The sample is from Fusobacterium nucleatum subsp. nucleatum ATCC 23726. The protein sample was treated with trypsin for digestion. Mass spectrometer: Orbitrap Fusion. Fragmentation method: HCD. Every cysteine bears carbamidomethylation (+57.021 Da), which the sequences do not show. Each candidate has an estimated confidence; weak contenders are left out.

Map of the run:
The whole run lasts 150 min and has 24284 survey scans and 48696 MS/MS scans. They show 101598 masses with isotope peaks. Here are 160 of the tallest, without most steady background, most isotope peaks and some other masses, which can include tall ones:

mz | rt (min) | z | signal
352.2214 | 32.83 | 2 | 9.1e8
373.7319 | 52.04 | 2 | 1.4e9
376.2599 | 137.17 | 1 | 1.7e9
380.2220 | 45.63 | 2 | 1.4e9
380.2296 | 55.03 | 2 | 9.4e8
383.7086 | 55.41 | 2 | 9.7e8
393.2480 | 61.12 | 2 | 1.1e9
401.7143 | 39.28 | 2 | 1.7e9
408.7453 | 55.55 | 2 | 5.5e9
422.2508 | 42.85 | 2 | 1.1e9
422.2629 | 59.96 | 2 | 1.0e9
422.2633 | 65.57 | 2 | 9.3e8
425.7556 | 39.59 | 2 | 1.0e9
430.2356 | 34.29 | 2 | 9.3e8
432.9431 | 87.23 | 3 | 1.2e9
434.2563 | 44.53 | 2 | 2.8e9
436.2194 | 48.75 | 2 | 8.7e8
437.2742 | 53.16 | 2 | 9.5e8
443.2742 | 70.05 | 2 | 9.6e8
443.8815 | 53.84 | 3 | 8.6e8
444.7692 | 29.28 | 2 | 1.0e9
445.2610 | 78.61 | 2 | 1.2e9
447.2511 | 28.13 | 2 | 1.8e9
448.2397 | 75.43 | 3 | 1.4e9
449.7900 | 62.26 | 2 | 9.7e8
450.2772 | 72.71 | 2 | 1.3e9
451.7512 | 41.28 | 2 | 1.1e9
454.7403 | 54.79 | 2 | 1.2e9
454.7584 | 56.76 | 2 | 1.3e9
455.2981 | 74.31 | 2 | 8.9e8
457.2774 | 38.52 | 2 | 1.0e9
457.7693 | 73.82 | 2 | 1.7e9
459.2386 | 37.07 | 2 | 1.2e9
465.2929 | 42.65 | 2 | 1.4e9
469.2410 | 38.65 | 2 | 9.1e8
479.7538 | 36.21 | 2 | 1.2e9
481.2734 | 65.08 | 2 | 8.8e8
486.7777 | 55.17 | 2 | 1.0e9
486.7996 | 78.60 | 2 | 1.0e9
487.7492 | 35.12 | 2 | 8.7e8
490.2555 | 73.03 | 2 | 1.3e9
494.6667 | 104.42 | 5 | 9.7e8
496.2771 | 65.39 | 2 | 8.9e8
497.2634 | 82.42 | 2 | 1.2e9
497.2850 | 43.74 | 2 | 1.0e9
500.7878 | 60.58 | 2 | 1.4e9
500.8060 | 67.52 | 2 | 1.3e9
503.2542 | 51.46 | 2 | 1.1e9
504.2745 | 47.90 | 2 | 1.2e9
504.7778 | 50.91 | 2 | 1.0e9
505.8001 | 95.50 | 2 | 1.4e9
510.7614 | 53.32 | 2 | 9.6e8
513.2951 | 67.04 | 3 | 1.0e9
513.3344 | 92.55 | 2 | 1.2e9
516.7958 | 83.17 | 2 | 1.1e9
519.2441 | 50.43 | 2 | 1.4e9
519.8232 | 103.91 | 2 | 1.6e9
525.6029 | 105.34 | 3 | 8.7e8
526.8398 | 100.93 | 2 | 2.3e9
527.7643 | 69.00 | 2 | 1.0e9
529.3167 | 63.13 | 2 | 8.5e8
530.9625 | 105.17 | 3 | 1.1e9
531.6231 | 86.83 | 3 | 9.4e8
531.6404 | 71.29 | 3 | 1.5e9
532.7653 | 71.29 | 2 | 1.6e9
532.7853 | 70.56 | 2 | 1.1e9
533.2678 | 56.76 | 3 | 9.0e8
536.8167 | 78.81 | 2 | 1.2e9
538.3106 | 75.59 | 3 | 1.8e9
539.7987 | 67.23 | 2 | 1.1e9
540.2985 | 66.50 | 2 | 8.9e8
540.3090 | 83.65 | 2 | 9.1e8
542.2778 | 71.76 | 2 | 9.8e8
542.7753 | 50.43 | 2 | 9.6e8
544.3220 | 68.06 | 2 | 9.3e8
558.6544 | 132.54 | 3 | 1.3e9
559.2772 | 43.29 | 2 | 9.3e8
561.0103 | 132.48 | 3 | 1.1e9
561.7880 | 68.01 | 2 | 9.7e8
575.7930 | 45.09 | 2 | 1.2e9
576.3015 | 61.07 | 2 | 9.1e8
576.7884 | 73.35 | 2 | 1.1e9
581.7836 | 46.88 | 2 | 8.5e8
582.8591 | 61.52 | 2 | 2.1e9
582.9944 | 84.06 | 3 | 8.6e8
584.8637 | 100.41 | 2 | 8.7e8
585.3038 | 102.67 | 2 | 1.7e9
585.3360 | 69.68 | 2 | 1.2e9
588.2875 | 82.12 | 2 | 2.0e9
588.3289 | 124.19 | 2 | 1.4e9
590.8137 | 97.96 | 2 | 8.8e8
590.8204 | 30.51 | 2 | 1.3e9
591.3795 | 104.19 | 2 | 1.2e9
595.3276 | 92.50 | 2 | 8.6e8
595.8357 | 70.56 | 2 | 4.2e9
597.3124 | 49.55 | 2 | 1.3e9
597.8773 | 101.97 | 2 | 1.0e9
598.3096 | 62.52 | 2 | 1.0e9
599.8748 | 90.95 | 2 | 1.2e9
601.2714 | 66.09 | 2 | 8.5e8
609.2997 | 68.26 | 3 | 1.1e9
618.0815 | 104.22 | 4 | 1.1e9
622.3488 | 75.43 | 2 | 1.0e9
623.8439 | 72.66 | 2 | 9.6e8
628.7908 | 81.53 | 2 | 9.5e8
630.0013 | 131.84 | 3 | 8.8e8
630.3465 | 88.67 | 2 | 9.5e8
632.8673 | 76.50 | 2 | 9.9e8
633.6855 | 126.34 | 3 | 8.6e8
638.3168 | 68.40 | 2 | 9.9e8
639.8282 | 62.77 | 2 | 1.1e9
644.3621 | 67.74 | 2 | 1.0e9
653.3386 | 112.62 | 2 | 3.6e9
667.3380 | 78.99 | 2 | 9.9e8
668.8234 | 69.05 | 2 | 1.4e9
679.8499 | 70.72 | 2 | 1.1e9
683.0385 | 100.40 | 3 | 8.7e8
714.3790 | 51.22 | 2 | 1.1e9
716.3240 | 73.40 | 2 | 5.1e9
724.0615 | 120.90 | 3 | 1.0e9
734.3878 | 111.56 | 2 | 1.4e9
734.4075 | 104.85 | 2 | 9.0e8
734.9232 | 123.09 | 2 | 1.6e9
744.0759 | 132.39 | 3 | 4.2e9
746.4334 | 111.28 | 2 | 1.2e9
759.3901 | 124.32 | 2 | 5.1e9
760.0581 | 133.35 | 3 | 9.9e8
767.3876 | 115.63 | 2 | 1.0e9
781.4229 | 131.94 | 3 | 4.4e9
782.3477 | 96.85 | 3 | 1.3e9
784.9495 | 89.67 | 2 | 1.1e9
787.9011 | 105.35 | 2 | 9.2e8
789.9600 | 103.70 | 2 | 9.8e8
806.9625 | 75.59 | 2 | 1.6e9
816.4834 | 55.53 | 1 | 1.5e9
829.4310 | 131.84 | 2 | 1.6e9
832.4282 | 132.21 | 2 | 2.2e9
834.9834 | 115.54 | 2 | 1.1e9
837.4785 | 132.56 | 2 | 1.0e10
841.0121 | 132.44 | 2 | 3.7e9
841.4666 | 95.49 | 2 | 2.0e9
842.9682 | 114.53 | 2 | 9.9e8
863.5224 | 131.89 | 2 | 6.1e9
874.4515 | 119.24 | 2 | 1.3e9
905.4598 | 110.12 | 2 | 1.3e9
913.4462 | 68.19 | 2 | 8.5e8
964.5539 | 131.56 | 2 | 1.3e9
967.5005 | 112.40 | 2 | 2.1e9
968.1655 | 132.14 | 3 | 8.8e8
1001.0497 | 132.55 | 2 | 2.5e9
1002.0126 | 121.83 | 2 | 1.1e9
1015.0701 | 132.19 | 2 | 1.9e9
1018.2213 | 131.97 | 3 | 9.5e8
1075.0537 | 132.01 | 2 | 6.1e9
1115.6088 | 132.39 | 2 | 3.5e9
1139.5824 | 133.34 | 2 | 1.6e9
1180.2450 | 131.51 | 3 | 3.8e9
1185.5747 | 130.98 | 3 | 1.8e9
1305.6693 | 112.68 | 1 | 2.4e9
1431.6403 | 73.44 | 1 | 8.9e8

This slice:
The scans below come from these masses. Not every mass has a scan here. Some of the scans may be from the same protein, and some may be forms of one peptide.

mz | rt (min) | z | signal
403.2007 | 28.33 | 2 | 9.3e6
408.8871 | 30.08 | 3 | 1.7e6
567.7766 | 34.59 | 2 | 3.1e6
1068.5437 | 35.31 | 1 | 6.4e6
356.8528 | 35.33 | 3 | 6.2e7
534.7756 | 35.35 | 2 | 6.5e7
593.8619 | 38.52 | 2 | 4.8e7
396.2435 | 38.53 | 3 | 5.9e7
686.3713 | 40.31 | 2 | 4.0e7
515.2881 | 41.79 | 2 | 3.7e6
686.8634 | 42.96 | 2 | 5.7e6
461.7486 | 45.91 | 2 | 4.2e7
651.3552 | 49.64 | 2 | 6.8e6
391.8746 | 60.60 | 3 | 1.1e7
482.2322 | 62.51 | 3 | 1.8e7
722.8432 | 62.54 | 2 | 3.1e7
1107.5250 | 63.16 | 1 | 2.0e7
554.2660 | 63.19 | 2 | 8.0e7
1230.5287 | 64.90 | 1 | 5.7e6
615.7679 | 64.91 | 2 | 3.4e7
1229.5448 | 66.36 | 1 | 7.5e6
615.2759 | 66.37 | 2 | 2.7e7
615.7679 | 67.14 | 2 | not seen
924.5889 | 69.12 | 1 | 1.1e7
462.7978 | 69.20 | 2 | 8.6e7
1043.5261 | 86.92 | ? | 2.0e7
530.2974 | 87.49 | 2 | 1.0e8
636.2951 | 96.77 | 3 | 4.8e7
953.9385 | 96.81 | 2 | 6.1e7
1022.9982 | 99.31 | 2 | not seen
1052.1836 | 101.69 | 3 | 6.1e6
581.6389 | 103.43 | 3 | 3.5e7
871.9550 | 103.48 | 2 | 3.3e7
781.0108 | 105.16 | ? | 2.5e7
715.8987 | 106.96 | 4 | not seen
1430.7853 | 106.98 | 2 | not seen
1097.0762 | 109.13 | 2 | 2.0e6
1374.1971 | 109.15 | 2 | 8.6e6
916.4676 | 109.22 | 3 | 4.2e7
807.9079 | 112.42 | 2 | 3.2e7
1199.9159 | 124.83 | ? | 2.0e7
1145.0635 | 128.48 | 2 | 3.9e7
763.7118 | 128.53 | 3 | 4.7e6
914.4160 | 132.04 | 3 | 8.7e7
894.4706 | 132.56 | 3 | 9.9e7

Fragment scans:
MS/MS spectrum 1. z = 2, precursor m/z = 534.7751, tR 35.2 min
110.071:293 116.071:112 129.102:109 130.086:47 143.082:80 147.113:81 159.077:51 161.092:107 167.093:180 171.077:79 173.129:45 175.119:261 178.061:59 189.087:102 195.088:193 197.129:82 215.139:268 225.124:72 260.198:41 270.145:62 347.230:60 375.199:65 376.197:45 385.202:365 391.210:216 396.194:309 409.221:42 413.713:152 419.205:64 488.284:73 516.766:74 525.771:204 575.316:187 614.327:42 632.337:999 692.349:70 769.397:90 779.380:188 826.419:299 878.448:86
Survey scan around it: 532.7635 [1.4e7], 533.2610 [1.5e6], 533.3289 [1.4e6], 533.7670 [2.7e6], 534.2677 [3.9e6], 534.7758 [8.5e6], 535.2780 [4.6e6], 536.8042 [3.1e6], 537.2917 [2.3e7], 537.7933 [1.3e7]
Annotation: {"imm. H": 110.07, "internal GH-CO": 167.09, "y1": 175.12, "internal GH": 195.09, "a2": 215.14, "b2-H2O": 225.12, "y3": 375.20, "y7-H2O²⁺": 376.20, "y7²⁺": 385.20, "y8²⁺": 413.71, "b4-H2O": 419.21, "y4": 488.28, "parent-H2O²⁺": 525.77, "y5": 575.32, "y6-H2O": 614.33, "y6": 632.34, "y7": 769.40, "y8": 826.42}
Rank 1: ELGHGSLAER, probability 99%
Probably mixed in: STVSTEDSIK [z=2] - y1 147.11, b2 189.09, y2 260.20, y3 347.23, y6 692.35, y7 779.38, y8 878.45

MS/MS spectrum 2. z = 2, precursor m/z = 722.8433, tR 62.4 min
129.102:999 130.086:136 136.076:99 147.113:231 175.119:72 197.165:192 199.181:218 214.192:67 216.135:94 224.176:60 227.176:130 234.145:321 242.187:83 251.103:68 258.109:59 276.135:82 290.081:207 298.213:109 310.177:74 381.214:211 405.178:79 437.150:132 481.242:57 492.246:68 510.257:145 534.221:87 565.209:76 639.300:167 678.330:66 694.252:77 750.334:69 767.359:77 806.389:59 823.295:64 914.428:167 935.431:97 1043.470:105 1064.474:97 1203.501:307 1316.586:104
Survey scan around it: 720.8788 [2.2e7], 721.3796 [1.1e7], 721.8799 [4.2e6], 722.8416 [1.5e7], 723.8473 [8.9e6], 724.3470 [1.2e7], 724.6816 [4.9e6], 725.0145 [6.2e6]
Annotation: {"y1-H2O": 129.10, "y1-NH3": 130.09, "y1": 147.11, "a2": 214.19, "y2-H2O": 216.14, "b2-H2O": 224.18, "y2": 234.15, "b2": 242.19, "internal QE": 258.11, "internal FQ": 276.14, "internal CE": 290.08, "y3": 381.21, "internal EFQ": 405.18, "internal CEF": 437.15, "y4-H2O": 492.25, "y4": 510.26, "internal EFQE": 534.22, "internal CEFQ": 565.21, "y5": 639.30, "b5": 678.33, "y6-NH3": 750.33, "y6": 767.36, "b6": 806.39, "y7": 914.43, "b7": 935.43, "y8": 1043.47, "b8": 1064.47, "y9": 1203.50, "y10": 1316.59}
Rank 1: KICEFQEEFSK, probability 99%

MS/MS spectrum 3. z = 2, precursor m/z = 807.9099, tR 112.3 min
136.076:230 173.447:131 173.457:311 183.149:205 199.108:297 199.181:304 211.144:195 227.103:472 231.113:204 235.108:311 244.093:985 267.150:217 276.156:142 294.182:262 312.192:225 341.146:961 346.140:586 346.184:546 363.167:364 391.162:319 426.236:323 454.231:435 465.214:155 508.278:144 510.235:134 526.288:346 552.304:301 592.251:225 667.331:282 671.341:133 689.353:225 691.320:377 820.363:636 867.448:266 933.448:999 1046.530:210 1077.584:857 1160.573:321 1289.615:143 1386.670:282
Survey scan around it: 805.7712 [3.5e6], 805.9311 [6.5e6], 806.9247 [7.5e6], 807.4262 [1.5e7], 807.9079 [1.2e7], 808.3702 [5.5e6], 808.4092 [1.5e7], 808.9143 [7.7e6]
Annotation: {"imm. Y": 136.08, "b3": 244.09, "y2": 276.16, "internal PLT-H2O": 294.18, "internal PLT": 312.19, "a4": 363.17, "b4": 391.16, "internal PLTVD": 526.29, "y4": 552.30, "y5": 667.33, "internal PLTVDY": 689.35, "y7": 867.45, "y9": 1077.58}
Rank 1: GADFFPLTVDYIEK, probability 99%
Probably mixed in: ILPENIIEVMDNGR [z=2] - y3 346.18, y5 592.25, y6 691.32, y7 820.36, y8 933.45, y9 1046.53, y10 1160.57, y11 1289.62, y12 1386.67

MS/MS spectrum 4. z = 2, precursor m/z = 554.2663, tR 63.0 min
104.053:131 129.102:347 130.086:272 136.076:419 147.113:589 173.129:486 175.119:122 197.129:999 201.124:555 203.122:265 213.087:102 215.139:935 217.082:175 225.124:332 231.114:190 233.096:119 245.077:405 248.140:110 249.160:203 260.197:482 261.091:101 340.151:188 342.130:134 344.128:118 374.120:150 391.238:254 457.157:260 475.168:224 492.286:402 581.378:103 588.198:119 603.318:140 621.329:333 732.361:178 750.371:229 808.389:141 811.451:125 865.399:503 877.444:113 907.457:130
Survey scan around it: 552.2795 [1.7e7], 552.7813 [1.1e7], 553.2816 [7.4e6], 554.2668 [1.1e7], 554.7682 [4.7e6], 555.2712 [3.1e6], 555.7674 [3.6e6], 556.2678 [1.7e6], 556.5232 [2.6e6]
Annotation: {"imm. M": 104.05, "y1-H2O": 129.10, "y1-NH3": 130.09, "y1": 147.11, "a2": 215.14, "internal DE-CO": 217.08, "b2-H2O": 225.12, "internal TM": 233.10, "internal DE": 245.08, "y2": 260.20, "b3-H2O": 340.15, "internal DEE": 374.12, "y3": 391.24, "internal DEET": 475.17, "y4": 492.29, "y5-H2O": 603.32, "y5": 621.33, "y6-H2O": 732.36, "y6": 750.37, "y7": 865.40}
Rank 1: ELDEETMLK, probability 99%

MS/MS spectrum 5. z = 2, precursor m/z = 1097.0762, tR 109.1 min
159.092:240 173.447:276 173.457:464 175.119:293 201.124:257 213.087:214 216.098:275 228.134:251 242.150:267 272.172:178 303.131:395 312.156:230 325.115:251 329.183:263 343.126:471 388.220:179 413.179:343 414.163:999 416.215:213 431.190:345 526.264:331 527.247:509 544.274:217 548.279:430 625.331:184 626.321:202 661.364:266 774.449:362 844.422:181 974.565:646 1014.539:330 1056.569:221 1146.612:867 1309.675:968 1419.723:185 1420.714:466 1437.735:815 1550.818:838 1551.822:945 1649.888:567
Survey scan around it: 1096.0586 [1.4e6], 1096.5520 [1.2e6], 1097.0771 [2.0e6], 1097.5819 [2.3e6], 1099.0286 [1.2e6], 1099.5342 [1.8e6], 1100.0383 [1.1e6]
Annotation: {"y1": 175.12, "internal TV": 201.12, "b2": 216.10, "internal IQ": 242.15, "b3": 303.13, "internal SGAI": 329.18, "b4-NH3": 343.13, "b5-H2O": 413.18, "b5-NH3": 414.16, "b5": 431.19, "b6-H2O": 526.26, "b6-NH3": 527.25, "b6": 544.27, "y5": 548.28, "b7-H2O": 625.33, "b7-NH3": 626.32, "y6": 661.36, "y7": 774.45, "y9": 974.57, "y11": 1146.61, "y12": 1309.68, "b14": 1419.72, "y13-NH3": 1420.71, "y13": 1437.74, "y14": 1550.82, "y14 iso1": 1551.82, "y15": 1649.89}
Rank 1: QSSGAIVIQYGDTVLLSTANR, probability 99%

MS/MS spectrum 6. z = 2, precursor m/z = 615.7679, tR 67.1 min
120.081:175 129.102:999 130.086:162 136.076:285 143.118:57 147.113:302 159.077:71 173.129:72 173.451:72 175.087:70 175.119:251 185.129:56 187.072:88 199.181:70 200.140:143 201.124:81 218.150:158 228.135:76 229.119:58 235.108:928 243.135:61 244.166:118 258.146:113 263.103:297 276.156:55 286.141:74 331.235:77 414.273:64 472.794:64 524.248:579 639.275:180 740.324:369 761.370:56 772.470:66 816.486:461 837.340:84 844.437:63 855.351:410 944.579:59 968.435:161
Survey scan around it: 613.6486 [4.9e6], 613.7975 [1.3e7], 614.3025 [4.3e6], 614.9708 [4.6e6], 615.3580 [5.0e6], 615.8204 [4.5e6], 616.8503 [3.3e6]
Annotation: {"imm. F": 120.08, "imm. Y": 136.08, "y1": 175.12, "internal ID-CO": 201.12, "internal ID": 229.12, "a2": 235.11, "b2": 263.10, "y4": 524.25, "y5": 639.28, "y6": 740.32, "y7-H2O": 837.34, "y7": 855.35, "y8": 968.44}
Rank 1: DFIDTN[Deamidated]GYER, probability 99%

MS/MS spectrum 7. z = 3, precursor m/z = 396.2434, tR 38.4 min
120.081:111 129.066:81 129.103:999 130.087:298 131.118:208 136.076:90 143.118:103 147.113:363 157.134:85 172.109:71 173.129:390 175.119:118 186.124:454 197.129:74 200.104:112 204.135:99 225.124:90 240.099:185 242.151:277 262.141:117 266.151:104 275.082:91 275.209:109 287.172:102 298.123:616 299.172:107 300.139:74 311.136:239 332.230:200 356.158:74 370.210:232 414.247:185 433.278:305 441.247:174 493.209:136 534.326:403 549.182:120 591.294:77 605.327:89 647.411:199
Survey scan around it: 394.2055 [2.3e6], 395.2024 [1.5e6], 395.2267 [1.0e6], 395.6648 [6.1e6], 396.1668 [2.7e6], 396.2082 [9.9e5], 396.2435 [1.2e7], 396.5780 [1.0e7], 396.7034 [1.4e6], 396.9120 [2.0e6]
Annotation: {"y1-H2O": 129.10, "y1-NH3": 130.09, "y1": 147.11, "b2-NH3": 225.12, "b2": 242.15, "y2": 275.21, "internal TGK": 287.17, "internal QAV": 299.17, "y3": 332.23, "b3": 370.21, "y4": 433.28, "b4": 441.25, "y5": 534.33, "y6": 647.41}
Rank 1: LQQAVLTTGKK, probability 99%

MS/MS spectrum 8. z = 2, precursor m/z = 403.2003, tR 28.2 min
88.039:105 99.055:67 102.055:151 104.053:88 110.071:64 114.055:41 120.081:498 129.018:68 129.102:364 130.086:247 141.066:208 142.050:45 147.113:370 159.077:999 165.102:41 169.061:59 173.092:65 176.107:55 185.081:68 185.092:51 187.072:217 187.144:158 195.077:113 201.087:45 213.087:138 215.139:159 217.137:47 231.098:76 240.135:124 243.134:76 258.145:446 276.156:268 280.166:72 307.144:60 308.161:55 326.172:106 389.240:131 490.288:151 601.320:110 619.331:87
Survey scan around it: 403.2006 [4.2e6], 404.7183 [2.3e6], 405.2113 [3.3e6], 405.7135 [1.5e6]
Annotation: {"a1": 88.04, "imm. E": 102.06, "y1-H2O": 129.10, "y1-NH3": 130.09, "y1": 147.11, "a2": 159.08, "b2-H2O": 169.06, "internal AE-CO": 173.09, "b2": 187.07, "internal TL-CO": 187.14, "internal AE": 201.09, "internal ET-H2O": 213.09, "internal TL": 215.14, "internal ET": 231.10, "internal LE": 243.13, "y2-H2O": 258.15, "y2": 276.16, "y3": 389.24, "y4": 490.29, "y5-H2O": 601.32, "y5": 619.33}
Rank 1: DAETLEK, probability 99%

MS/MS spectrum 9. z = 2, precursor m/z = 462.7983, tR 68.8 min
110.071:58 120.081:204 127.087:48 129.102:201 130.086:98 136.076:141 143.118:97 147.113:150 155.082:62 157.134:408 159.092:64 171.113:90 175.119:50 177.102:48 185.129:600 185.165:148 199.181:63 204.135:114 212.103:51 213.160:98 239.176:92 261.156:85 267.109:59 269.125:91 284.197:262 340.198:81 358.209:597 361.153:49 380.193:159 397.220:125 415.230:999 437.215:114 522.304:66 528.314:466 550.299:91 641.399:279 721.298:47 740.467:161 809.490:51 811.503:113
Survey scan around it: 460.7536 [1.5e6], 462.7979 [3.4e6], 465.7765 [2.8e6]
Annotation: {"internal GP-CO": 127.09, "y1-H2O": 129.10, "y1-NH3": 130.09, "internal AV-CO": 143.12, "y1": 147.11, "internal GP": 155.08, "a2": 157.13, "internal AV": 171.11, "b2": 185.13, "internal VL-CO": 185.17, "y2": 204.14, "internal GPG": 212.10, "internal VL": 213.16, "y3": 261.16, "internal GPGG": 269.13, "b3": 284.20, "y4-H2O": 340.20, "y4": 358.21, "y5": 415.23, "y6": 528.31, "y7": 641.40, "y8": 740.47, "y9": 811.50}
Rank 1: IAVLIGPGGK, probability 99%

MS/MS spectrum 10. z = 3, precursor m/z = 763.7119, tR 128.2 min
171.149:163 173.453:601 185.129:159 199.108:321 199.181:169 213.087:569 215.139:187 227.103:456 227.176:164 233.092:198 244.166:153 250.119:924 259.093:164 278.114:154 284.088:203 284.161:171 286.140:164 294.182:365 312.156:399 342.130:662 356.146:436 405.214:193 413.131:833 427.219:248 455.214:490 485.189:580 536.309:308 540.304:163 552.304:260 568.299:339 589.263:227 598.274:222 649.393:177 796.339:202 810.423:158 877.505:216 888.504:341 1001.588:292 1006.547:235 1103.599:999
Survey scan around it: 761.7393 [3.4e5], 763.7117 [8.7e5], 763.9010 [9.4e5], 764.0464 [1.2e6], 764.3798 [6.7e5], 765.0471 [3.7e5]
Annotation: {"a2": 250.12, "b2": 278.11, "y2": 294.18, "internal PDV": 312.16, "internal PED": 342.13, "internal PEE": 356.15, "y3-H2O": 405.21, "internal VPEE": 455.21, "internal PEEE": 485.19, "y4": 536.31, "y9²⁺": 552.30, "internal PEDII": 568.30, "b5": 589.26, "internal PEEEL": 598.27, "y5": 649.39, "y7": 877.51, "y8": 1006.55, "y9": 1103.60}
Rank 1: NYPDVPEEELPEDIILEFK, probability 90%

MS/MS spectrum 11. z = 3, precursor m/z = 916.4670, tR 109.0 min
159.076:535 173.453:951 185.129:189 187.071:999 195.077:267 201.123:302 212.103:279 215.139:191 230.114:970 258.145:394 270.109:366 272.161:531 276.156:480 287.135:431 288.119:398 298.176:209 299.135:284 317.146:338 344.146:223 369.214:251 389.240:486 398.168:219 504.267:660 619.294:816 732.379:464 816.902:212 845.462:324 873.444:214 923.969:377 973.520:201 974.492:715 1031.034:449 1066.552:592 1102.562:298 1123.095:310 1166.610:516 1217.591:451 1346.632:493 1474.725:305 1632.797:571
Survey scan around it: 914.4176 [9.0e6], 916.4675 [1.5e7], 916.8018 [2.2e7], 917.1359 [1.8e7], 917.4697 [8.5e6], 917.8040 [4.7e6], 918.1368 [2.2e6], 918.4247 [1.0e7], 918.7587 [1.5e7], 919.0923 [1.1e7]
Annotation: {"a2": 159.08, "internal LA": 185.13, "b2": 187.07, "internal SL": 201.12, "internal TQ-H2O": 212.10, "internal IT": 215.14, "internal TQ": 230.11, "y2-H2O": 258.15, "b3-H2O": 270.11, "internal SLA": 272.16, "y2": 276.16, "b3": 288.12, "internal TQS-H2O": 299.14, "internal TQS": 317.15, "internal IDD": 344.15, "y3": 389.24, "b4-H2O": 398.17, "y4": 504.27, "y5": 619.29, "y6": 732.38, "y14²⁺": 816.90, "y7": 845.46, "y15²⁺": 873.44, "y16²⁺": 923.97, "y8": 973.52, "y17²⁺": 974.49, "y18²⁺": 1031.03, "y19²⁺": 1066.55, "y9": 1102.56, "y20²⁺": 1123.10, "y21²⁺": 1166.61, "y10": 1217.59, "y11": 1346.63, "y12": 1474.73, "y14": 1632.80}
Rank 1: GETQSLAITTLGTKEDEQLIDDLEK, probability 99%

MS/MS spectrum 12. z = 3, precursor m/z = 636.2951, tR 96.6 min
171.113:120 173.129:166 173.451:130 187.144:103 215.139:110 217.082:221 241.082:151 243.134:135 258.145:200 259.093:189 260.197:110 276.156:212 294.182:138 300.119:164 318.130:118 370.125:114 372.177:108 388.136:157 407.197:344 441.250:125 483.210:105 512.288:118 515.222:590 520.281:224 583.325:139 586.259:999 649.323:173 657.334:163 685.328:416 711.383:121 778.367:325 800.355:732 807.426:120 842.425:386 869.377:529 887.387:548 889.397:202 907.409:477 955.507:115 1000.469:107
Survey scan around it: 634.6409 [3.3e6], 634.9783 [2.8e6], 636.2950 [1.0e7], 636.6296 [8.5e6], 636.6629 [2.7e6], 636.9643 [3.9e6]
Annotation: {"internal AV": 171.11, "internal LE-CO": 215.14, "internal EE-H2O": 241.08, "internal LE": 243.13, "y2-H2O": 258.15, "internal EE": 259.09, "y2": 276.16, "internal EEE-H2O": 370.13, "internal LEE": 372.18, "internal EEE": 388.14, "y3": 407.20, "b4": 515.22, "y4": 520.28, "b5": 586.26, "y5": 649.32, "a6": 657.33, "b6": 685.33, "y6": 778.37, "b7": 800.36, "b8-H2O": 869.38, "b8": 887.39, "y7-H2O": 889.40, "y7": 907.41, "b9": 1000.47}
Rank 1: NREDAVDSLEEELMEK, probability 99%

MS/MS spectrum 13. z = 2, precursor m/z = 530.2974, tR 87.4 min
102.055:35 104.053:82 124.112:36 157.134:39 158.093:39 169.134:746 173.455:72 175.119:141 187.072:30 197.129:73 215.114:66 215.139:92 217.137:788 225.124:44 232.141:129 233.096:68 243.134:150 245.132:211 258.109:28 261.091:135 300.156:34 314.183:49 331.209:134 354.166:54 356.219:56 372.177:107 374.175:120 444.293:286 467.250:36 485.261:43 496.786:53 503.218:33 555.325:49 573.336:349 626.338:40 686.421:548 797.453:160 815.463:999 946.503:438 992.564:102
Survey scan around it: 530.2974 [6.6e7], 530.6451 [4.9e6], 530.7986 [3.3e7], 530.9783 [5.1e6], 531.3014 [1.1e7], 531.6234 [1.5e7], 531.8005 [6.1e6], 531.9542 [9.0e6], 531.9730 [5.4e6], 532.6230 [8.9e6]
Annotation: {"imm. E": 102.06, "imm. M": 104.05, "y1-NH3": 158.09, "y1": 175.12, "y2-NH3": 215.11, "internal EL-CO": 215.14, "a2": 217.14, "internal EL-H2O": 225.12, "y2": 232.14, "internal ME-CO": 233.10, "internal EL": 243.13, "b2": 245.13, "internal ME": 261.09, "y3-NH3": 314.18, "y3": 331.21, "internal ELE-H2O": 354.17, "internal LEL": 356.22, "internal ELE": 372.18, "b3": 374.18, "y4": 444.29, "internal ELEL": 485.26, "internal MELE": 503.22, "y5-H2O": 555.33, "y5": 573.34, "y6": 686.42, "y7-H2O": 797.45, "y7": 815.46, "y8": 946.50}
Rank 1: IMELELVGR, probability 99%

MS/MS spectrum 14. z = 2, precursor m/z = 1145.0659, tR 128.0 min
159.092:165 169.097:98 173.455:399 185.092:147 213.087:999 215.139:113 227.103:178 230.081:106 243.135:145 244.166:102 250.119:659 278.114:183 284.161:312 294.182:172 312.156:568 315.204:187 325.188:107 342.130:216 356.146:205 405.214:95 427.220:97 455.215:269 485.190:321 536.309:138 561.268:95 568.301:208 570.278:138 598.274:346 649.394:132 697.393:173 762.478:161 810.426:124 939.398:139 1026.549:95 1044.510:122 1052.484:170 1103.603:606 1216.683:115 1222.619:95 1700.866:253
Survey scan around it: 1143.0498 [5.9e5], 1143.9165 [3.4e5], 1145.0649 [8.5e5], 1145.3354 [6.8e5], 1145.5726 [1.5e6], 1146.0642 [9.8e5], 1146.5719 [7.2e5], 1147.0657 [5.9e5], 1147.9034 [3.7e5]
The same neutral mass as scan 10, at another charge and at about the same time. Shared peaks include scan 10's b2, y2, y4, y5 and y9.
Annotation: {"a2": 250.12, "b2": 278.11, "y2": 294.18, "internal PDV": 312.16, "internal PED": 342.13, "internal PEE": 356.15, "y3-H2O": 405.21, "internal VPEE": 455.22, "internal PEEE": 485.19, "y4": 536.31, "internal PEDII": 568.30, "internal PEEEL": 598.27, "y5": 649.39, "y6": 762.48, "y9": 1103.60, "y10": 1216.68, "y14": 1700.87}
Rank 1: NYPDVPEEELPEDIILEFK, probability 90%

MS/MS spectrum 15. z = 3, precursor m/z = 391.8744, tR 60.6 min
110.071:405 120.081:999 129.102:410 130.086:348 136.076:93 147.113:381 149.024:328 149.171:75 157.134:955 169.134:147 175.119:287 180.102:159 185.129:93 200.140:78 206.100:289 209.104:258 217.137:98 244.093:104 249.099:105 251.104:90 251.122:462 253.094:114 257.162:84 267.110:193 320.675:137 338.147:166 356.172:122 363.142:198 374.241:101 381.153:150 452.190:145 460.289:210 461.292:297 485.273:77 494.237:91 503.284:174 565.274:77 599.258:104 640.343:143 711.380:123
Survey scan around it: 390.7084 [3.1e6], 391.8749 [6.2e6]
Annotation: {"imm. H": 110.07, "imm. F": 120.08, "y1-H2O": 129.10, "y1-NH3": 130.09, "y1": 147.11, "a2": 157.13, "b2": 185.13, "internal AH": 209.10, "internal EN": 244.09, "internal HE-H2O": 249.10, "internal HE": 267.11, "y5²⁺": 320.68, "internal AHE": 338.15, "internal FAH": 356.17, "internal HEN-H2O": 363.14, "y3": 374.24, "internal HEN": 381.15, "internal AHEN": 452.19, "y4-H2O": 485.27, "internal HENI": 494.24, "y4": 503.28, "y5": 640.34, "y6": 711.38}
Rank 1: AIMFAHENIK, probability 99%

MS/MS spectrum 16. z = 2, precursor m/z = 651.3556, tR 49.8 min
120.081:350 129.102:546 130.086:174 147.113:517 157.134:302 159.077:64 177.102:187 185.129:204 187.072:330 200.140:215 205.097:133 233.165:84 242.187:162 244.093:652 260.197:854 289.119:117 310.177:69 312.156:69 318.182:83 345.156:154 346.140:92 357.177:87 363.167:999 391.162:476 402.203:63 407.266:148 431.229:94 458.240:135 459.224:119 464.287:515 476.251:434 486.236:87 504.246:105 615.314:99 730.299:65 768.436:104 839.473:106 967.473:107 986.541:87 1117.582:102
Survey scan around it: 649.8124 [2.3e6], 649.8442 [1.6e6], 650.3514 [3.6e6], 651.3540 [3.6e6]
Relative to scan 15, this peptide measures about 128.10 Da heavier. Recurring here: scan 15's b2 and y1. Shifted by that mass: that scan's y5 to 768.44 (y6 here), y6 to 839.47 (y7 here).
Annotation: {"imm. F": 120.08, "y1-H2O": 129.10, "y1-NH3": 130.09, "y1": 147.11, "a2": 157.13, "b2": 185.13, "internal ENI": 357.18, "y6": 768.44, "y7": 839.47, "y8": 986.54, "y9": 1117.58}
Rank 1: AIMFAHENIKK, probability 98%

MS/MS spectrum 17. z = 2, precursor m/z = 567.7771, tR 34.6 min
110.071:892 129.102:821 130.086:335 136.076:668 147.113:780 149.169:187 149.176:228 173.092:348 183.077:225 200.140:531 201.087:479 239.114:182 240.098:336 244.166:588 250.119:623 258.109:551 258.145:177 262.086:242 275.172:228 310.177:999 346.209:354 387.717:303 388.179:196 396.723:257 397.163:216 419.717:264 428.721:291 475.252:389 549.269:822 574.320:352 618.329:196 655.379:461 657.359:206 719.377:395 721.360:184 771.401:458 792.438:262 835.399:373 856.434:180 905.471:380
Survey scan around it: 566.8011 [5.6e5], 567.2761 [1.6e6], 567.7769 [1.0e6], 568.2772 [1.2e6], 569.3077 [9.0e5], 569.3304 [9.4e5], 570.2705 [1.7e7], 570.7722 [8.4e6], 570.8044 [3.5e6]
Annotation: {"y1-H2O": 129.10, "y1-NH3": 130.09, "y1": 147.11, "a2": 173.09, "b2-H2O": 183.08, "y2-H2O": 200.14, "b2": 201.09, "internal EAG-H2O": 240.10, "internal EAG": 258.11, "y3-NH3": 258.15, "y3": 275.17, "y4": 346.21, "y5": 475.25, "y6": 574.32, "y7-CH4SO": 657.36, "y7": 721.36, "y8-CH4SO": 771.40, "y8": 835.40}
Rank 1: EAVNM[Oxidation]VEAGAK, probability 99%

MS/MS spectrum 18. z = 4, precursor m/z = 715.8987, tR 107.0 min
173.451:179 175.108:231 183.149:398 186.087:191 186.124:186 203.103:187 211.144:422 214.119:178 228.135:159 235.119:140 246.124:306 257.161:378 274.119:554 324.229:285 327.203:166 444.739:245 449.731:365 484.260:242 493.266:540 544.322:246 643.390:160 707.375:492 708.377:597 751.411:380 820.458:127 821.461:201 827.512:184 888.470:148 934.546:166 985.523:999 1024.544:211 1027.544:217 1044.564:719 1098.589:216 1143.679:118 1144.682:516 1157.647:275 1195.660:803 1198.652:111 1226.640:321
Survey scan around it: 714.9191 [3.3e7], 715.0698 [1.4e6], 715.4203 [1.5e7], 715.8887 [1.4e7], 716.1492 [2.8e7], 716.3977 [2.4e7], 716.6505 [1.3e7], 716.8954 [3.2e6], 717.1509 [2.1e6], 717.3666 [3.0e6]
Annotation: {"a2": 175.11, "b2": 203.10, "internal LPI": 324.23, "internal INV": 327.20, "y8²⁺": 444.74, "y9-H2O²⁺": 484.26, "y9²⁺": 493.27, "y7": 751.41, "y8": 888.47, "y9": 985.52, "b9": 1027.54, "b10": 1098.59, "y11": 1195.66, "a11": 1198.65, "b11": 1226.64}
Rank 1: TTTEIRPLDAQINVLPIPHGSALFTR, probability 90%
Probably mixed in: AGGVPLIIPFTTNK [z=2] - b3 186.09, y6 707.38, y7 820.46, y10 1143.68

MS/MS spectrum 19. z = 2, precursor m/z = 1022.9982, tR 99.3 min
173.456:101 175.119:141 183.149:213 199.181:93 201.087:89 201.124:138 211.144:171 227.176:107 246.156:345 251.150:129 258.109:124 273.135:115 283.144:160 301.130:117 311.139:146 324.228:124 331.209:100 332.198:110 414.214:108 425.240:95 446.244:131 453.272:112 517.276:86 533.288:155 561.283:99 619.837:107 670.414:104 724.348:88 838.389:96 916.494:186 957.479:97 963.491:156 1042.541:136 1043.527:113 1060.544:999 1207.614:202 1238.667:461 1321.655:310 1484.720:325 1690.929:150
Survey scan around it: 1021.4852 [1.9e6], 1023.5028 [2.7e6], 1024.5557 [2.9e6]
Annotation: {"y1": 175.12, "internal LH": 251.15, "internal HY-CO": 273.14, "a2": 283.14, "internal HY": 301.13, "b2": 311.14, "y3": 331.21, "internal YLH": 414.21, "y5": 517.28, "a4": 533.29, "b4": 561.28, "b5": 724.35, "b6": 838.39, "y9": 963.49, "y10-H2O": 1042.54, "y10": 1060.54, "y11": 1207.61, "y12": 1321.66, "y13": 1484.72}
Rank 1: FYLHYNFPPYSVGEVGR, probability 99%

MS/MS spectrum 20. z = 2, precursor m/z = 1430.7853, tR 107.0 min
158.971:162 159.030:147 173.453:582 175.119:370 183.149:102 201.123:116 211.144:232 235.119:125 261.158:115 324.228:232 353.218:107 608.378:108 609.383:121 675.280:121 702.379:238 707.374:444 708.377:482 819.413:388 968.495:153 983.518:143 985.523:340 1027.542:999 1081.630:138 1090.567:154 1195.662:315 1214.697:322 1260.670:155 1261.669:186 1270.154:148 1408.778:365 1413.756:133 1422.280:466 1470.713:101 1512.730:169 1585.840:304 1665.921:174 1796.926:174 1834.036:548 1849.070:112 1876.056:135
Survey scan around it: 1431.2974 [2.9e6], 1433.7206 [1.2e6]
The same neutral mass as scan 18, in a different charge state and at about the same time. The peaks in common include that scan's b9, y9 and y11.
Annotation: {"y1": 175.12, "internal PL-CO": 183.15, "internal PL": 211.14, "internal PH": 235.12, "internal LF": 261.16, "internal LPI": 324.23, "b6": 702.38, "y9-NH3": 968.50, "y9": 985.52, "b9": 1027.54, "y11": 1195.66, "y22²⁺": 1214.70, "parent-NH3²⁺": 1422.28, "b15": 1665.92, "y17": 1834.04, "b17": 1876.06}
Rank 1: TTTEIRPLDAQINVLPIPHGSALFTR, probability 60%

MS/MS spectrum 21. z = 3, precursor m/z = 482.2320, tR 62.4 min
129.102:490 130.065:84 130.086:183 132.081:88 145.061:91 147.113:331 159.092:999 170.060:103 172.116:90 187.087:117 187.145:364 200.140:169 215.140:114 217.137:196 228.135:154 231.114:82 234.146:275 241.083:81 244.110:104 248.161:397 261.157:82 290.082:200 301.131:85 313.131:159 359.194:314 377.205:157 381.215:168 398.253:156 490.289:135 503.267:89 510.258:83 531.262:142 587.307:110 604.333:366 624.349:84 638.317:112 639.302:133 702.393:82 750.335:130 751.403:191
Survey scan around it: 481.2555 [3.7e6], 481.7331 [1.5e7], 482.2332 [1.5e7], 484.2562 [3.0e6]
The same neutral mass as scan 2, in a different charge state and at about the same time. Shared peaks include that scan's y1, y2, y3, y4 and y5.
Annotation: {"y1-H2O": 129.10, "y1-NH3": 130.09, "y1": 147.11, "y2": 234.15, "y3": 381.22, "a4": 503.27, "y4": 510.26, "b4": 531.26, "y5": 639.30, "y6-NH3": 750.34}
Rank 1: KICEFQEEFSK, probability 99%

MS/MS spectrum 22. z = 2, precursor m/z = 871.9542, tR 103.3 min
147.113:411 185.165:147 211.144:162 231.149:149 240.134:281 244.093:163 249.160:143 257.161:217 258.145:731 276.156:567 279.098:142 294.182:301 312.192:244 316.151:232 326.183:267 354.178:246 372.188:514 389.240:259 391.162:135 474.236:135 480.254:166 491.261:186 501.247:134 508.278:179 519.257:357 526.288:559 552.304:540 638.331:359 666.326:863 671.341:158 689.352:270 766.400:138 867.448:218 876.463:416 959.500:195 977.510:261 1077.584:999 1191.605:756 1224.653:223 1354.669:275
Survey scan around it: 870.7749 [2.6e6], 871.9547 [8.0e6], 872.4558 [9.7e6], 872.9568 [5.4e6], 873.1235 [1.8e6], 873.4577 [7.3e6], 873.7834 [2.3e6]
Compared with scan 3, this peptide measures about 128.09 Da heavier. Shared peaks include scan 3's y2, y4, y7 and y9. Shifted by that mass: scan 3's b3 to 372.19 (b4 here), b4 to 519.26 (b5 here).
Annotation: {"y1": 147.11, "internal PL": 211.14, "b3-NH3": 240.13, "internal GAD": 244.09, "b3": 257.16, "y2-H2O": 258.15, "y2": 276.16, "internal DY": 279.10, "internal PLT-H2O": 294.18, "internal PLT": 312.19, "internal TVD": 316.15, "b4-H2O": 354.18, "b4": 372.19, "y3": 389.24, "internal GADF": 391.16, "b9-H2O²⁺": 480.25, "a5": 491.26, "b5-H2O": 501.25, "b5": 519.26, "internal PLTVD": 526.29, "y4": 552.30, "a6": 638.33, "b6": 666.33, "internal PLTVDY": 689.35, "y6": 766.40, "y7": 867.45, "b8": 876.46, "b9-H2O": 959.50, "b9": 977.51, "y9": 1077.58, "b11": 1191.61, "y10": 1224.65, "b12": 1354.67}
Rank 1: KGADFFPLTVDYIEK, probability 99%

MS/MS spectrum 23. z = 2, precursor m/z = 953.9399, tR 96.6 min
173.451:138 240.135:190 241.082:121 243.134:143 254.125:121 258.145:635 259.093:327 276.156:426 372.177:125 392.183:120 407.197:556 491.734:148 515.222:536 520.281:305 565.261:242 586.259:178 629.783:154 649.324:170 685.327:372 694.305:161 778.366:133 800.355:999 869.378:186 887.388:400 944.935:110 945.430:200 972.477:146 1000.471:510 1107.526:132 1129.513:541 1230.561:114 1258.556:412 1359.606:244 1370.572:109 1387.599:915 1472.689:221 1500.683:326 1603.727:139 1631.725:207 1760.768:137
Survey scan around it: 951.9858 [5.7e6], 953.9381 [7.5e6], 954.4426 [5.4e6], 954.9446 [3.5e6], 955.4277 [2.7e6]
The same neutral mass as scan 12, in a different charge state and at about the same time. Shared peaks include scan 12's b7, b8, b9, y2, y3, y4, y5 and y6.
Annotation: {"internal EE-H2O": 241.08, "internal LE": 243.13, "b2-NH3": 254.13, "y2-H2O": 258.15, "internal EE": 259.09, "y2": 276.16, "internal LEE": 372.18, "y3": 407.20, "b9-H2O²⁺": 491.73, "b4": 515.22, "y4": 520.28, "b10²⁺": 565.26, "b5": 586.26, "b11²⁺": 629.78, "y5": 649.32, "b6": 685.33, "b12²⁺": 694.31, "y6": 778.37, "b7": 800.36, "b8-H2O": 869.38, "b8": 887.39, "parent-H2O²⁺": 944.94, "parent-NH3²⁺": 945.43, "a9": 972.48, "b9": 1000.47, "y9": 1107.53, "b10": 1129.51, "a11": 1230.56, "b11": 1258.56, "a12": 1359.61, "b12-NH3": 1370.57, "b12": 1387.60, "a13": 1472.69, "b13": 1500.68, "a14": 1603.73, "b14": 1631.73, "b15": 1760.77}
Rank 1: NREDAVDSLEEELMEK, probability 99%

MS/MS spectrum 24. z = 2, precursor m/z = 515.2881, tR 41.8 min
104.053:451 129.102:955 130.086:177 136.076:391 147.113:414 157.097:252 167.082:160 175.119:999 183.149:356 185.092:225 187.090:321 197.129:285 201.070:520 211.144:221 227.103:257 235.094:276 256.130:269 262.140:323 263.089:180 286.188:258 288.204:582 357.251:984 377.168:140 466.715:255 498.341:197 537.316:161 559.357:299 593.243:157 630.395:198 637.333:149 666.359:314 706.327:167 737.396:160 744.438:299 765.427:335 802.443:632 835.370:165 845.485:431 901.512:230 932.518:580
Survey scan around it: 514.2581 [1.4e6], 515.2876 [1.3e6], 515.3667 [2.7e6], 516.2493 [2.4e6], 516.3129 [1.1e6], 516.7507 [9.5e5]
Annotation: {"a2": 157.10, "b2-H2O": 167.08, "y1": 175.12, "b2": 185.09, "y5": 559.36, "y6": 630.40, "y7": 744.44, "y8": 845.49, "y9": 932.52}
Rank 1: PSTNATLVAR, probability 99%

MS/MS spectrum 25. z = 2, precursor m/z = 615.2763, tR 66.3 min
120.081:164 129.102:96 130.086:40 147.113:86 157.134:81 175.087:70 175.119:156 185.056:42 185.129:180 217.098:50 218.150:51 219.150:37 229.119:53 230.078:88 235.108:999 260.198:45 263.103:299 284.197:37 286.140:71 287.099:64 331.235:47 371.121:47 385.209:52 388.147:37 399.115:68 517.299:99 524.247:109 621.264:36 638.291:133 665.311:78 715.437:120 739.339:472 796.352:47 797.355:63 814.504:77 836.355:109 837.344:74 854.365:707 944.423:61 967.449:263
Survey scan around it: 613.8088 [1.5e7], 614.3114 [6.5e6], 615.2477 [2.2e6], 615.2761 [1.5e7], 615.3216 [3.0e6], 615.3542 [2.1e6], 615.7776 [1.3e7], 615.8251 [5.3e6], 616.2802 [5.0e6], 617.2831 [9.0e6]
Compared with scan 6, this peptide measures about 0.98 Da lighter. The peaks in common include that scan's b2, y1 and y4. Shifted by that mass: that scan's y5 to 638.29, y6 to 739.34, y7 to 854.37, y8 to 967.45.
Annotation: {"imm. F": 120.08, "y1": 175.12, "internal ID": 229.12, "a2": 235.11, "b2": 263.10, "internal DTNG": 388.15, "y4": 524.25, "y5-NH3": 621.26, "y5": 638.29, "y6": 739.34, "y7-H2O": 836.36, "y7-NH3": 837.34, "y7": 854.37, "y8": 967.45}
Rank 1: DFIDTNGYER, probability 99%
Probably mixed in: DNGEVVVGEIAK [z=2] - y1 147.11, y2 218.15, b2 230.08, b3 287.10, y3 331.24, y5 517.30, y7 715.44, y8 814.50

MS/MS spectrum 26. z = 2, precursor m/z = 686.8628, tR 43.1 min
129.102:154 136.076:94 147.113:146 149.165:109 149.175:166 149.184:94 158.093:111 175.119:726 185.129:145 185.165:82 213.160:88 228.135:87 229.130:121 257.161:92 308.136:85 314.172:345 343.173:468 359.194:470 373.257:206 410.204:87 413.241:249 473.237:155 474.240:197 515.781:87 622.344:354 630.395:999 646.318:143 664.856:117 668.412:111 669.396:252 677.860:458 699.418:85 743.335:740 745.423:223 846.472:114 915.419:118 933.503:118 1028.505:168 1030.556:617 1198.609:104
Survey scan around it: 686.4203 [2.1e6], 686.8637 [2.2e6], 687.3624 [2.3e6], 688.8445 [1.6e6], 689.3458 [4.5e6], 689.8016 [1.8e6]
Annotation: {"y1-NH3": 158.09, "y1": 175.12, "internal LV-CO": 185.17, "internal LV": 213.16, "y2-NH3": 229.13, "b3": 343.17, "y10²⁺": 515.78, "y12²⁺": 622.34, "y6": 630.40, "parent-H2O²⁺": 677.86, "b7": 743.34, "y7": 745.42, "y8": 846.47, "b9": 915.42, "y9": 933.50, "b10": 1028.51, "y10": 1030.56, "b12": 1198.61}
Rank 1: EGRPSTN[Deamidated]ATLVAR, probability 99%

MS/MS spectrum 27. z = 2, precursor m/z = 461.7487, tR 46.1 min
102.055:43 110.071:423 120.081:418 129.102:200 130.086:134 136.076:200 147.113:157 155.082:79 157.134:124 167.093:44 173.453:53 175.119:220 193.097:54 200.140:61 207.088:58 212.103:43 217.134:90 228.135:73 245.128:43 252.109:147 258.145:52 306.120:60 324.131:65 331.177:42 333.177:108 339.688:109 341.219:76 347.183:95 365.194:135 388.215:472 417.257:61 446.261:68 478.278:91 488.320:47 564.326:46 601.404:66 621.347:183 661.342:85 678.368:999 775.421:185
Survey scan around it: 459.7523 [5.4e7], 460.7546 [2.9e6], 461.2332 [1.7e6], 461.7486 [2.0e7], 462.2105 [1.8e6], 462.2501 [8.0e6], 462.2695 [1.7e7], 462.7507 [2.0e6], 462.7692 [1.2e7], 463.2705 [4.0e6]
Annotation: {"imm. F": 120.08, "internal PG": 155.08, "y1": 175.12, "internal PGG": 212.10, "a2": 217.13, "b2": 245.13, "y6-NH3²⁺": 331.18, "y6²⁺": 339.69, "y7²⁺": 388.22, "y3": 417.26, "y4": 564.33, "y5": 621.35, "y6-NH3": 661.34, "y6": 678.37, "y7": 775.42}
Rank 1: FPGGFNKR, probability 99%

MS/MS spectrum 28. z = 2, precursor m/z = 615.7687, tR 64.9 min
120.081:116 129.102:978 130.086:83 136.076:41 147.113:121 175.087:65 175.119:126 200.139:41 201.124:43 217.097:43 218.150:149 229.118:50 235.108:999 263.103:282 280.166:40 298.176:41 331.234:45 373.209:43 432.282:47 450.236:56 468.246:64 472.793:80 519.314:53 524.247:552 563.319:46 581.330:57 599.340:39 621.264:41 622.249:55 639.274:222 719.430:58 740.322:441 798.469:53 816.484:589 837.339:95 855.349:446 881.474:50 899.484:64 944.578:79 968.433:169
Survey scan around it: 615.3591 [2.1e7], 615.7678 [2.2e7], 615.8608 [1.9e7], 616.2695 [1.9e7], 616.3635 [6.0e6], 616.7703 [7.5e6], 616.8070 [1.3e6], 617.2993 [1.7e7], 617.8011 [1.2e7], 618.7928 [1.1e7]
Same precursor as scan 6, but 2 min earlier. Recurring here: scan 6's b2, y1, y4, y5, y6, y7 and y8.
Annotation: {"imm. F": 120.08, "imm. Y": 136.08, "y1": 175.12, "internal ID-CO": 201.12, "internal ID": 229.12, "a2": 235.11, "b2": 263.10, "y4": 524.25, "y5-H2O": 621.26, "y5-NH3": 622.25, "y5": 639.27, "y6": 740.32, "y7-H2O": 837.34, "y7": 855.35, "y8": 968.43}
Rank 1: DFIDTN[Deamidated]GYER, probability 99%

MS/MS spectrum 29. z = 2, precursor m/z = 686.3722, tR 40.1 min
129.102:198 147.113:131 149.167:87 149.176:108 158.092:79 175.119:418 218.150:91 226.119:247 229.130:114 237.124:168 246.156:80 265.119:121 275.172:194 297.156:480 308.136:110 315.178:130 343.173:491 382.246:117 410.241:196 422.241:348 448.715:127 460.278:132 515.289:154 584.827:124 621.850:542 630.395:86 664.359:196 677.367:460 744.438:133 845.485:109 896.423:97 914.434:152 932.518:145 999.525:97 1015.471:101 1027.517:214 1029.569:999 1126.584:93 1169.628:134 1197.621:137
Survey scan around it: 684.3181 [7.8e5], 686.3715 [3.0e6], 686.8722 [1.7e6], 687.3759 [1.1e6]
Against scan 26, the neutral mass is about 0.98 Da lighter. Shared peaks include scan 26's b3, y1 and y6. Moved by the same mass: scan 26's b9 to 914.43, b10 to 1027.52, b12 to 1197.62, y7 to 744.44, y8 to 845.49.
Annotation: {"y1-NH3": 158.09, "y1": 175.12, "y2-NH3": 229.13, "y2": 246.16, "a3": 315.18, "b3": 343.17, "b9-H2O²⁺": 448.72, "y10²⁺": 515.29, "y11-NH3²⁺": 584.83, "y12²⁺": 621.85, "y6": 630.40, "parent-H2O²⁺": 677.37, "y7": 744.44, "y8": 845.49, "b9-H2O": 896.42, "b9": 914.43, "y9": 932.52, "a10": 999.53, "b10": 1027.52, "y10": 1029.57, "b11": 1126.58, "a12": 1169.63, "b12": 1197.62}
Rank 1: EGRPSTNATLVAR, probability 99%

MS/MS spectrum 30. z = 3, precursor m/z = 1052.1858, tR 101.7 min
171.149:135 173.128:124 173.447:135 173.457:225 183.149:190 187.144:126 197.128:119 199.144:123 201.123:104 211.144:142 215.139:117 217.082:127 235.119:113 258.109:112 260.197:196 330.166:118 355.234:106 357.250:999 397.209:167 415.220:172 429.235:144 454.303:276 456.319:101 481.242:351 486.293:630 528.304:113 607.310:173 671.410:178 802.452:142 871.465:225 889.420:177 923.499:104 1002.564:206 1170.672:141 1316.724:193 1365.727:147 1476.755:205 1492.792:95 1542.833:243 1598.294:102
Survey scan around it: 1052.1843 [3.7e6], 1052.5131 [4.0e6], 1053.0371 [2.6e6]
Annotation: {"a2": 171.15, "b2": 199.14, "y2": 260.20, "internal SEI": 330.17, "y3": 357.25, "b4-H2O": 397.21, "b4": 415.22, "internal VSEI": 429.24, "y4": 456.32, "b5": 528.30, "y7": 671.41, "y8": 802.45, "y10": 1002.56, "y14": 1316.72, "y15": 1476.76}
Rank 1: VVSEITESN[Deamidated]GSSSQASICGGSLSLMSAGVPIK selected as M+1, probability 65%; VVSEITESNGSSSQASICGGSLSLMSAGVPIK selected as M+2, probability 20%
A deamidated peptide is hard to tell from a heavier isotope of the unmodified one.

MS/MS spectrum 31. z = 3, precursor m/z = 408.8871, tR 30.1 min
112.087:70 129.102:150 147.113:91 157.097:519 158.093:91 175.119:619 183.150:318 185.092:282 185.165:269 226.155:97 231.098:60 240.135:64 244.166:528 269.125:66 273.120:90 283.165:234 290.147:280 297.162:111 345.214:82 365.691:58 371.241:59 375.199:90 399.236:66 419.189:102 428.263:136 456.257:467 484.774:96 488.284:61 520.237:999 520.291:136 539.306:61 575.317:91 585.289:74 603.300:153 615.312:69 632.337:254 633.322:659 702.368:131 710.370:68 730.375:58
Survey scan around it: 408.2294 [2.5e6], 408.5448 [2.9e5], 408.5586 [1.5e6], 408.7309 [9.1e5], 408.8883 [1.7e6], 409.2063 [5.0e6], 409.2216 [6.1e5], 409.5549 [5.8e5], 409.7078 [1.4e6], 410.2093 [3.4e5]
Compared with scan 1, the neutral mass is about 156.10 Da heavier. The peaks in common include that scan's y1, y3, y4, y5 and y6.
Annotation: {"imm. R-NH3": 112.09, "y1-NH3": 158.09, "y1": 175.12, "b2-NH3": 269.13, "b5²⁺": 297.16, "a3": 371.24, "y3": 375.20, "b3": 399.24, "a4": 428.26, "b4": 456.26, "y4": 488.28, "y5": 575.32, "y6-NH3": 615.31, "y6": 632.34}
Rank 1: RELGHGSLAER, probability 99%
Probably mixed in: SPITEDR [z=2] - b2 185.09, y2 290.15, y3 419.19, y4 520.24, y5 633.32, y6 730.38

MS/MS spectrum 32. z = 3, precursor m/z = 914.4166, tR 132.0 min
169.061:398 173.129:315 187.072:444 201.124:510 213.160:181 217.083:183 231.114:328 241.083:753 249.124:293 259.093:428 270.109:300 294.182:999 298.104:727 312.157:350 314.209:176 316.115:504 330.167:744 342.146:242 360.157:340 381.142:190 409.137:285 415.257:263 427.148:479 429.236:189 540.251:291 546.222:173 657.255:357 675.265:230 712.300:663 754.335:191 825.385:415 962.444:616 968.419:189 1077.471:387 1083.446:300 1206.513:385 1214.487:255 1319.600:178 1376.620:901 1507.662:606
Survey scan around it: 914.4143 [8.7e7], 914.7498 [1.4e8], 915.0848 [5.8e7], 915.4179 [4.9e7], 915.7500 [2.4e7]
Annotation: {"b2-H2O": 169.06, "internal TV-CO": 173.13, "b2": 187.07, "internal TV": 201.12, "internal VL": 213.16, "internal TD": 217.08, "internal FT-H2O": 231.11, "internal EE-H2O": 241.08, "internal FT": 249.12, "internal EE": 259.09, "y2": 294.18, "b3-H2O": 298.10, "internal LTD-H2O": 312.16, "internal TVL": 314.21, "b3": 316.12, "internal LTD": 330.17, "internal DIM": 360.16, "internal TVLT": 415.26, "b4-H2O": 427.15, "internal VLTD": 429.24, "y4": 540.25, "b6-H2O": 675.27, "y6": 712.30, "y13²⁺": 754.34, "y7": 825.39, "y8": 962.44, "y9": 1077.47, "y10": 1206.51, "y11": 1319.60, "y12": 1376.62, "y13": 1507.66}
Rank 1: EGEEFTVLTDIMGLEDHLGDMDFK, probability 99%

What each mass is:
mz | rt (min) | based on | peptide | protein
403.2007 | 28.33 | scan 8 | DAETLEK | a variant or close relative of pnp
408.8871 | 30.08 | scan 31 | RELGHGSLAER | pnp
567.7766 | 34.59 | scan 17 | EAVNM[Oxidation]VEAGAK | pnp
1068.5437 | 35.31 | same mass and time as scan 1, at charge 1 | ELGHGSLAER | pnp
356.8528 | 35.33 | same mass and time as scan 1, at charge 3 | ELGHGSLAER | pnp
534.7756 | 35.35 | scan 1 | ELGHGSLAER | pnp
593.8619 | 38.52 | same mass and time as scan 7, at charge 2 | LQQAVLTTGKK | pnp
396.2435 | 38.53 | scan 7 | LQQAVLTTGKK | pnp
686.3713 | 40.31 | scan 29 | EGRPSTNATLVAR | pnp
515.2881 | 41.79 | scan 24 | PSTNATLVAR | pnp
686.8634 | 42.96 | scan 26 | EGRPSTN[Deamidated]ATLVAR | pnp
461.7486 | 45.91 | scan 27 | FPGGFNKR | pnp
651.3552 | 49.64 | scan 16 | AIMFAHENIKK | pnp
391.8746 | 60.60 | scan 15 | AIMFAHENIK | pnp
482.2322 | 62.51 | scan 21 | KICEFQEEFSK | pnp
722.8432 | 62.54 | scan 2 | KICEFQEEFSK | pnp
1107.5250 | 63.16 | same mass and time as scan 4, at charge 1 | ELDEETMLK | pnp
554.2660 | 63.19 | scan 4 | ELDEETMLK | pnp
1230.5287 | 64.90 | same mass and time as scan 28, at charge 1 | DFIDTN[Deamidated]GYER | pnp
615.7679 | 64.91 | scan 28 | DFIDTN[Deamidated]GYER | pnp
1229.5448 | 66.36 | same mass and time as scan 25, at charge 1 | DFIDTNGYER | pnp
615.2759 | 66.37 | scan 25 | DFIDTNGYER | pnp
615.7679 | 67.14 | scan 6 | DFIDTN[Deamidated]GYER | pnp
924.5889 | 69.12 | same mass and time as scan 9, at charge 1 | IAVLIGPGGK | a variant or close relative of pnp
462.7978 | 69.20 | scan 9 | IAVLIGPGGK | a variant or close relative of pnp
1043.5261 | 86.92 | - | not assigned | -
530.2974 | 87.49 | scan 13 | IMELELVGR | a variant or close relative of pnp
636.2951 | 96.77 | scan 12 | NREDAVDSLEEELMEK | pnp
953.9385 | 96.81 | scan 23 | NREDAVDSLEEELMEK | pnp
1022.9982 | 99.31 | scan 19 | FYLHYNFPPYSVGEVGR | pnp
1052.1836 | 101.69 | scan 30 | VVSEITESN[Deamidated]GSSSQASICGGSLSLMSAGVPIK selected as M+1 (uncertain) | pnp
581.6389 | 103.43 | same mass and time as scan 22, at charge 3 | KGADFFPLTVDYIEK | pnp
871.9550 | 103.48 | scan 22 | KGADFFPLTVDYIEK | pnp
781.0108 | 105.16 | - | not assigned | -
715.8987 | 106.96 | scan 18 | TTTEIRPLDAQINVLPIPHGSALFTR | pnp
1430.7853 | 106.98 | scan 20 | TTTEIRPLDAQINVLPIPHGSALFTR (uncertain) | pnp, if the peptide is right
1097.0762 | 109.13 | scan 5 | QSSGAIVIQYGDTVLLSTANR | pnp
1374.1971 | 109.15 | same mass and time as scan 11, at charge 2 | GETQSLAITTLGTKEDEQLIDDLEK | pnp
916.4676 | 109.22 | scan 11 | GETQSLAITTLGTKEDEQLIDDLEK | pnp
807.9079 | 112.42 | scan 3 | GADFFPLTVDYIEK | pnp
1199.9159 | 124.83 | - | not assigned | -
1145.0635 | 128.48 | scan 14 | NYPDVPEEELPEDIILEFK | pnp
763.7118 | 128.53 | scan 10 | NYPDVPEEELPEDIILEFK | pnp
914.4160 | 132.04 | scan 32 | EGEEFTVLTDIMGLEDHLGDMDFK | pnp
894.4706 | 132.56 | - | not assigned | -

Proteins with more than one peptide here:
- Scans 1, 2, 3, 4, 5, 6, 7, 8, 9, 10, 11, 12, 13, 14, 15, 16, 17, 18, 19, 21, 22, 23, 24, 25, 26, 27, 28, 29, 30, 31 and 32: 25 peptides of Polyribonucleotide nucleotidyltransferase (pnp, Q8RIA1) or of its close relatives. Scan 20 may belong here too.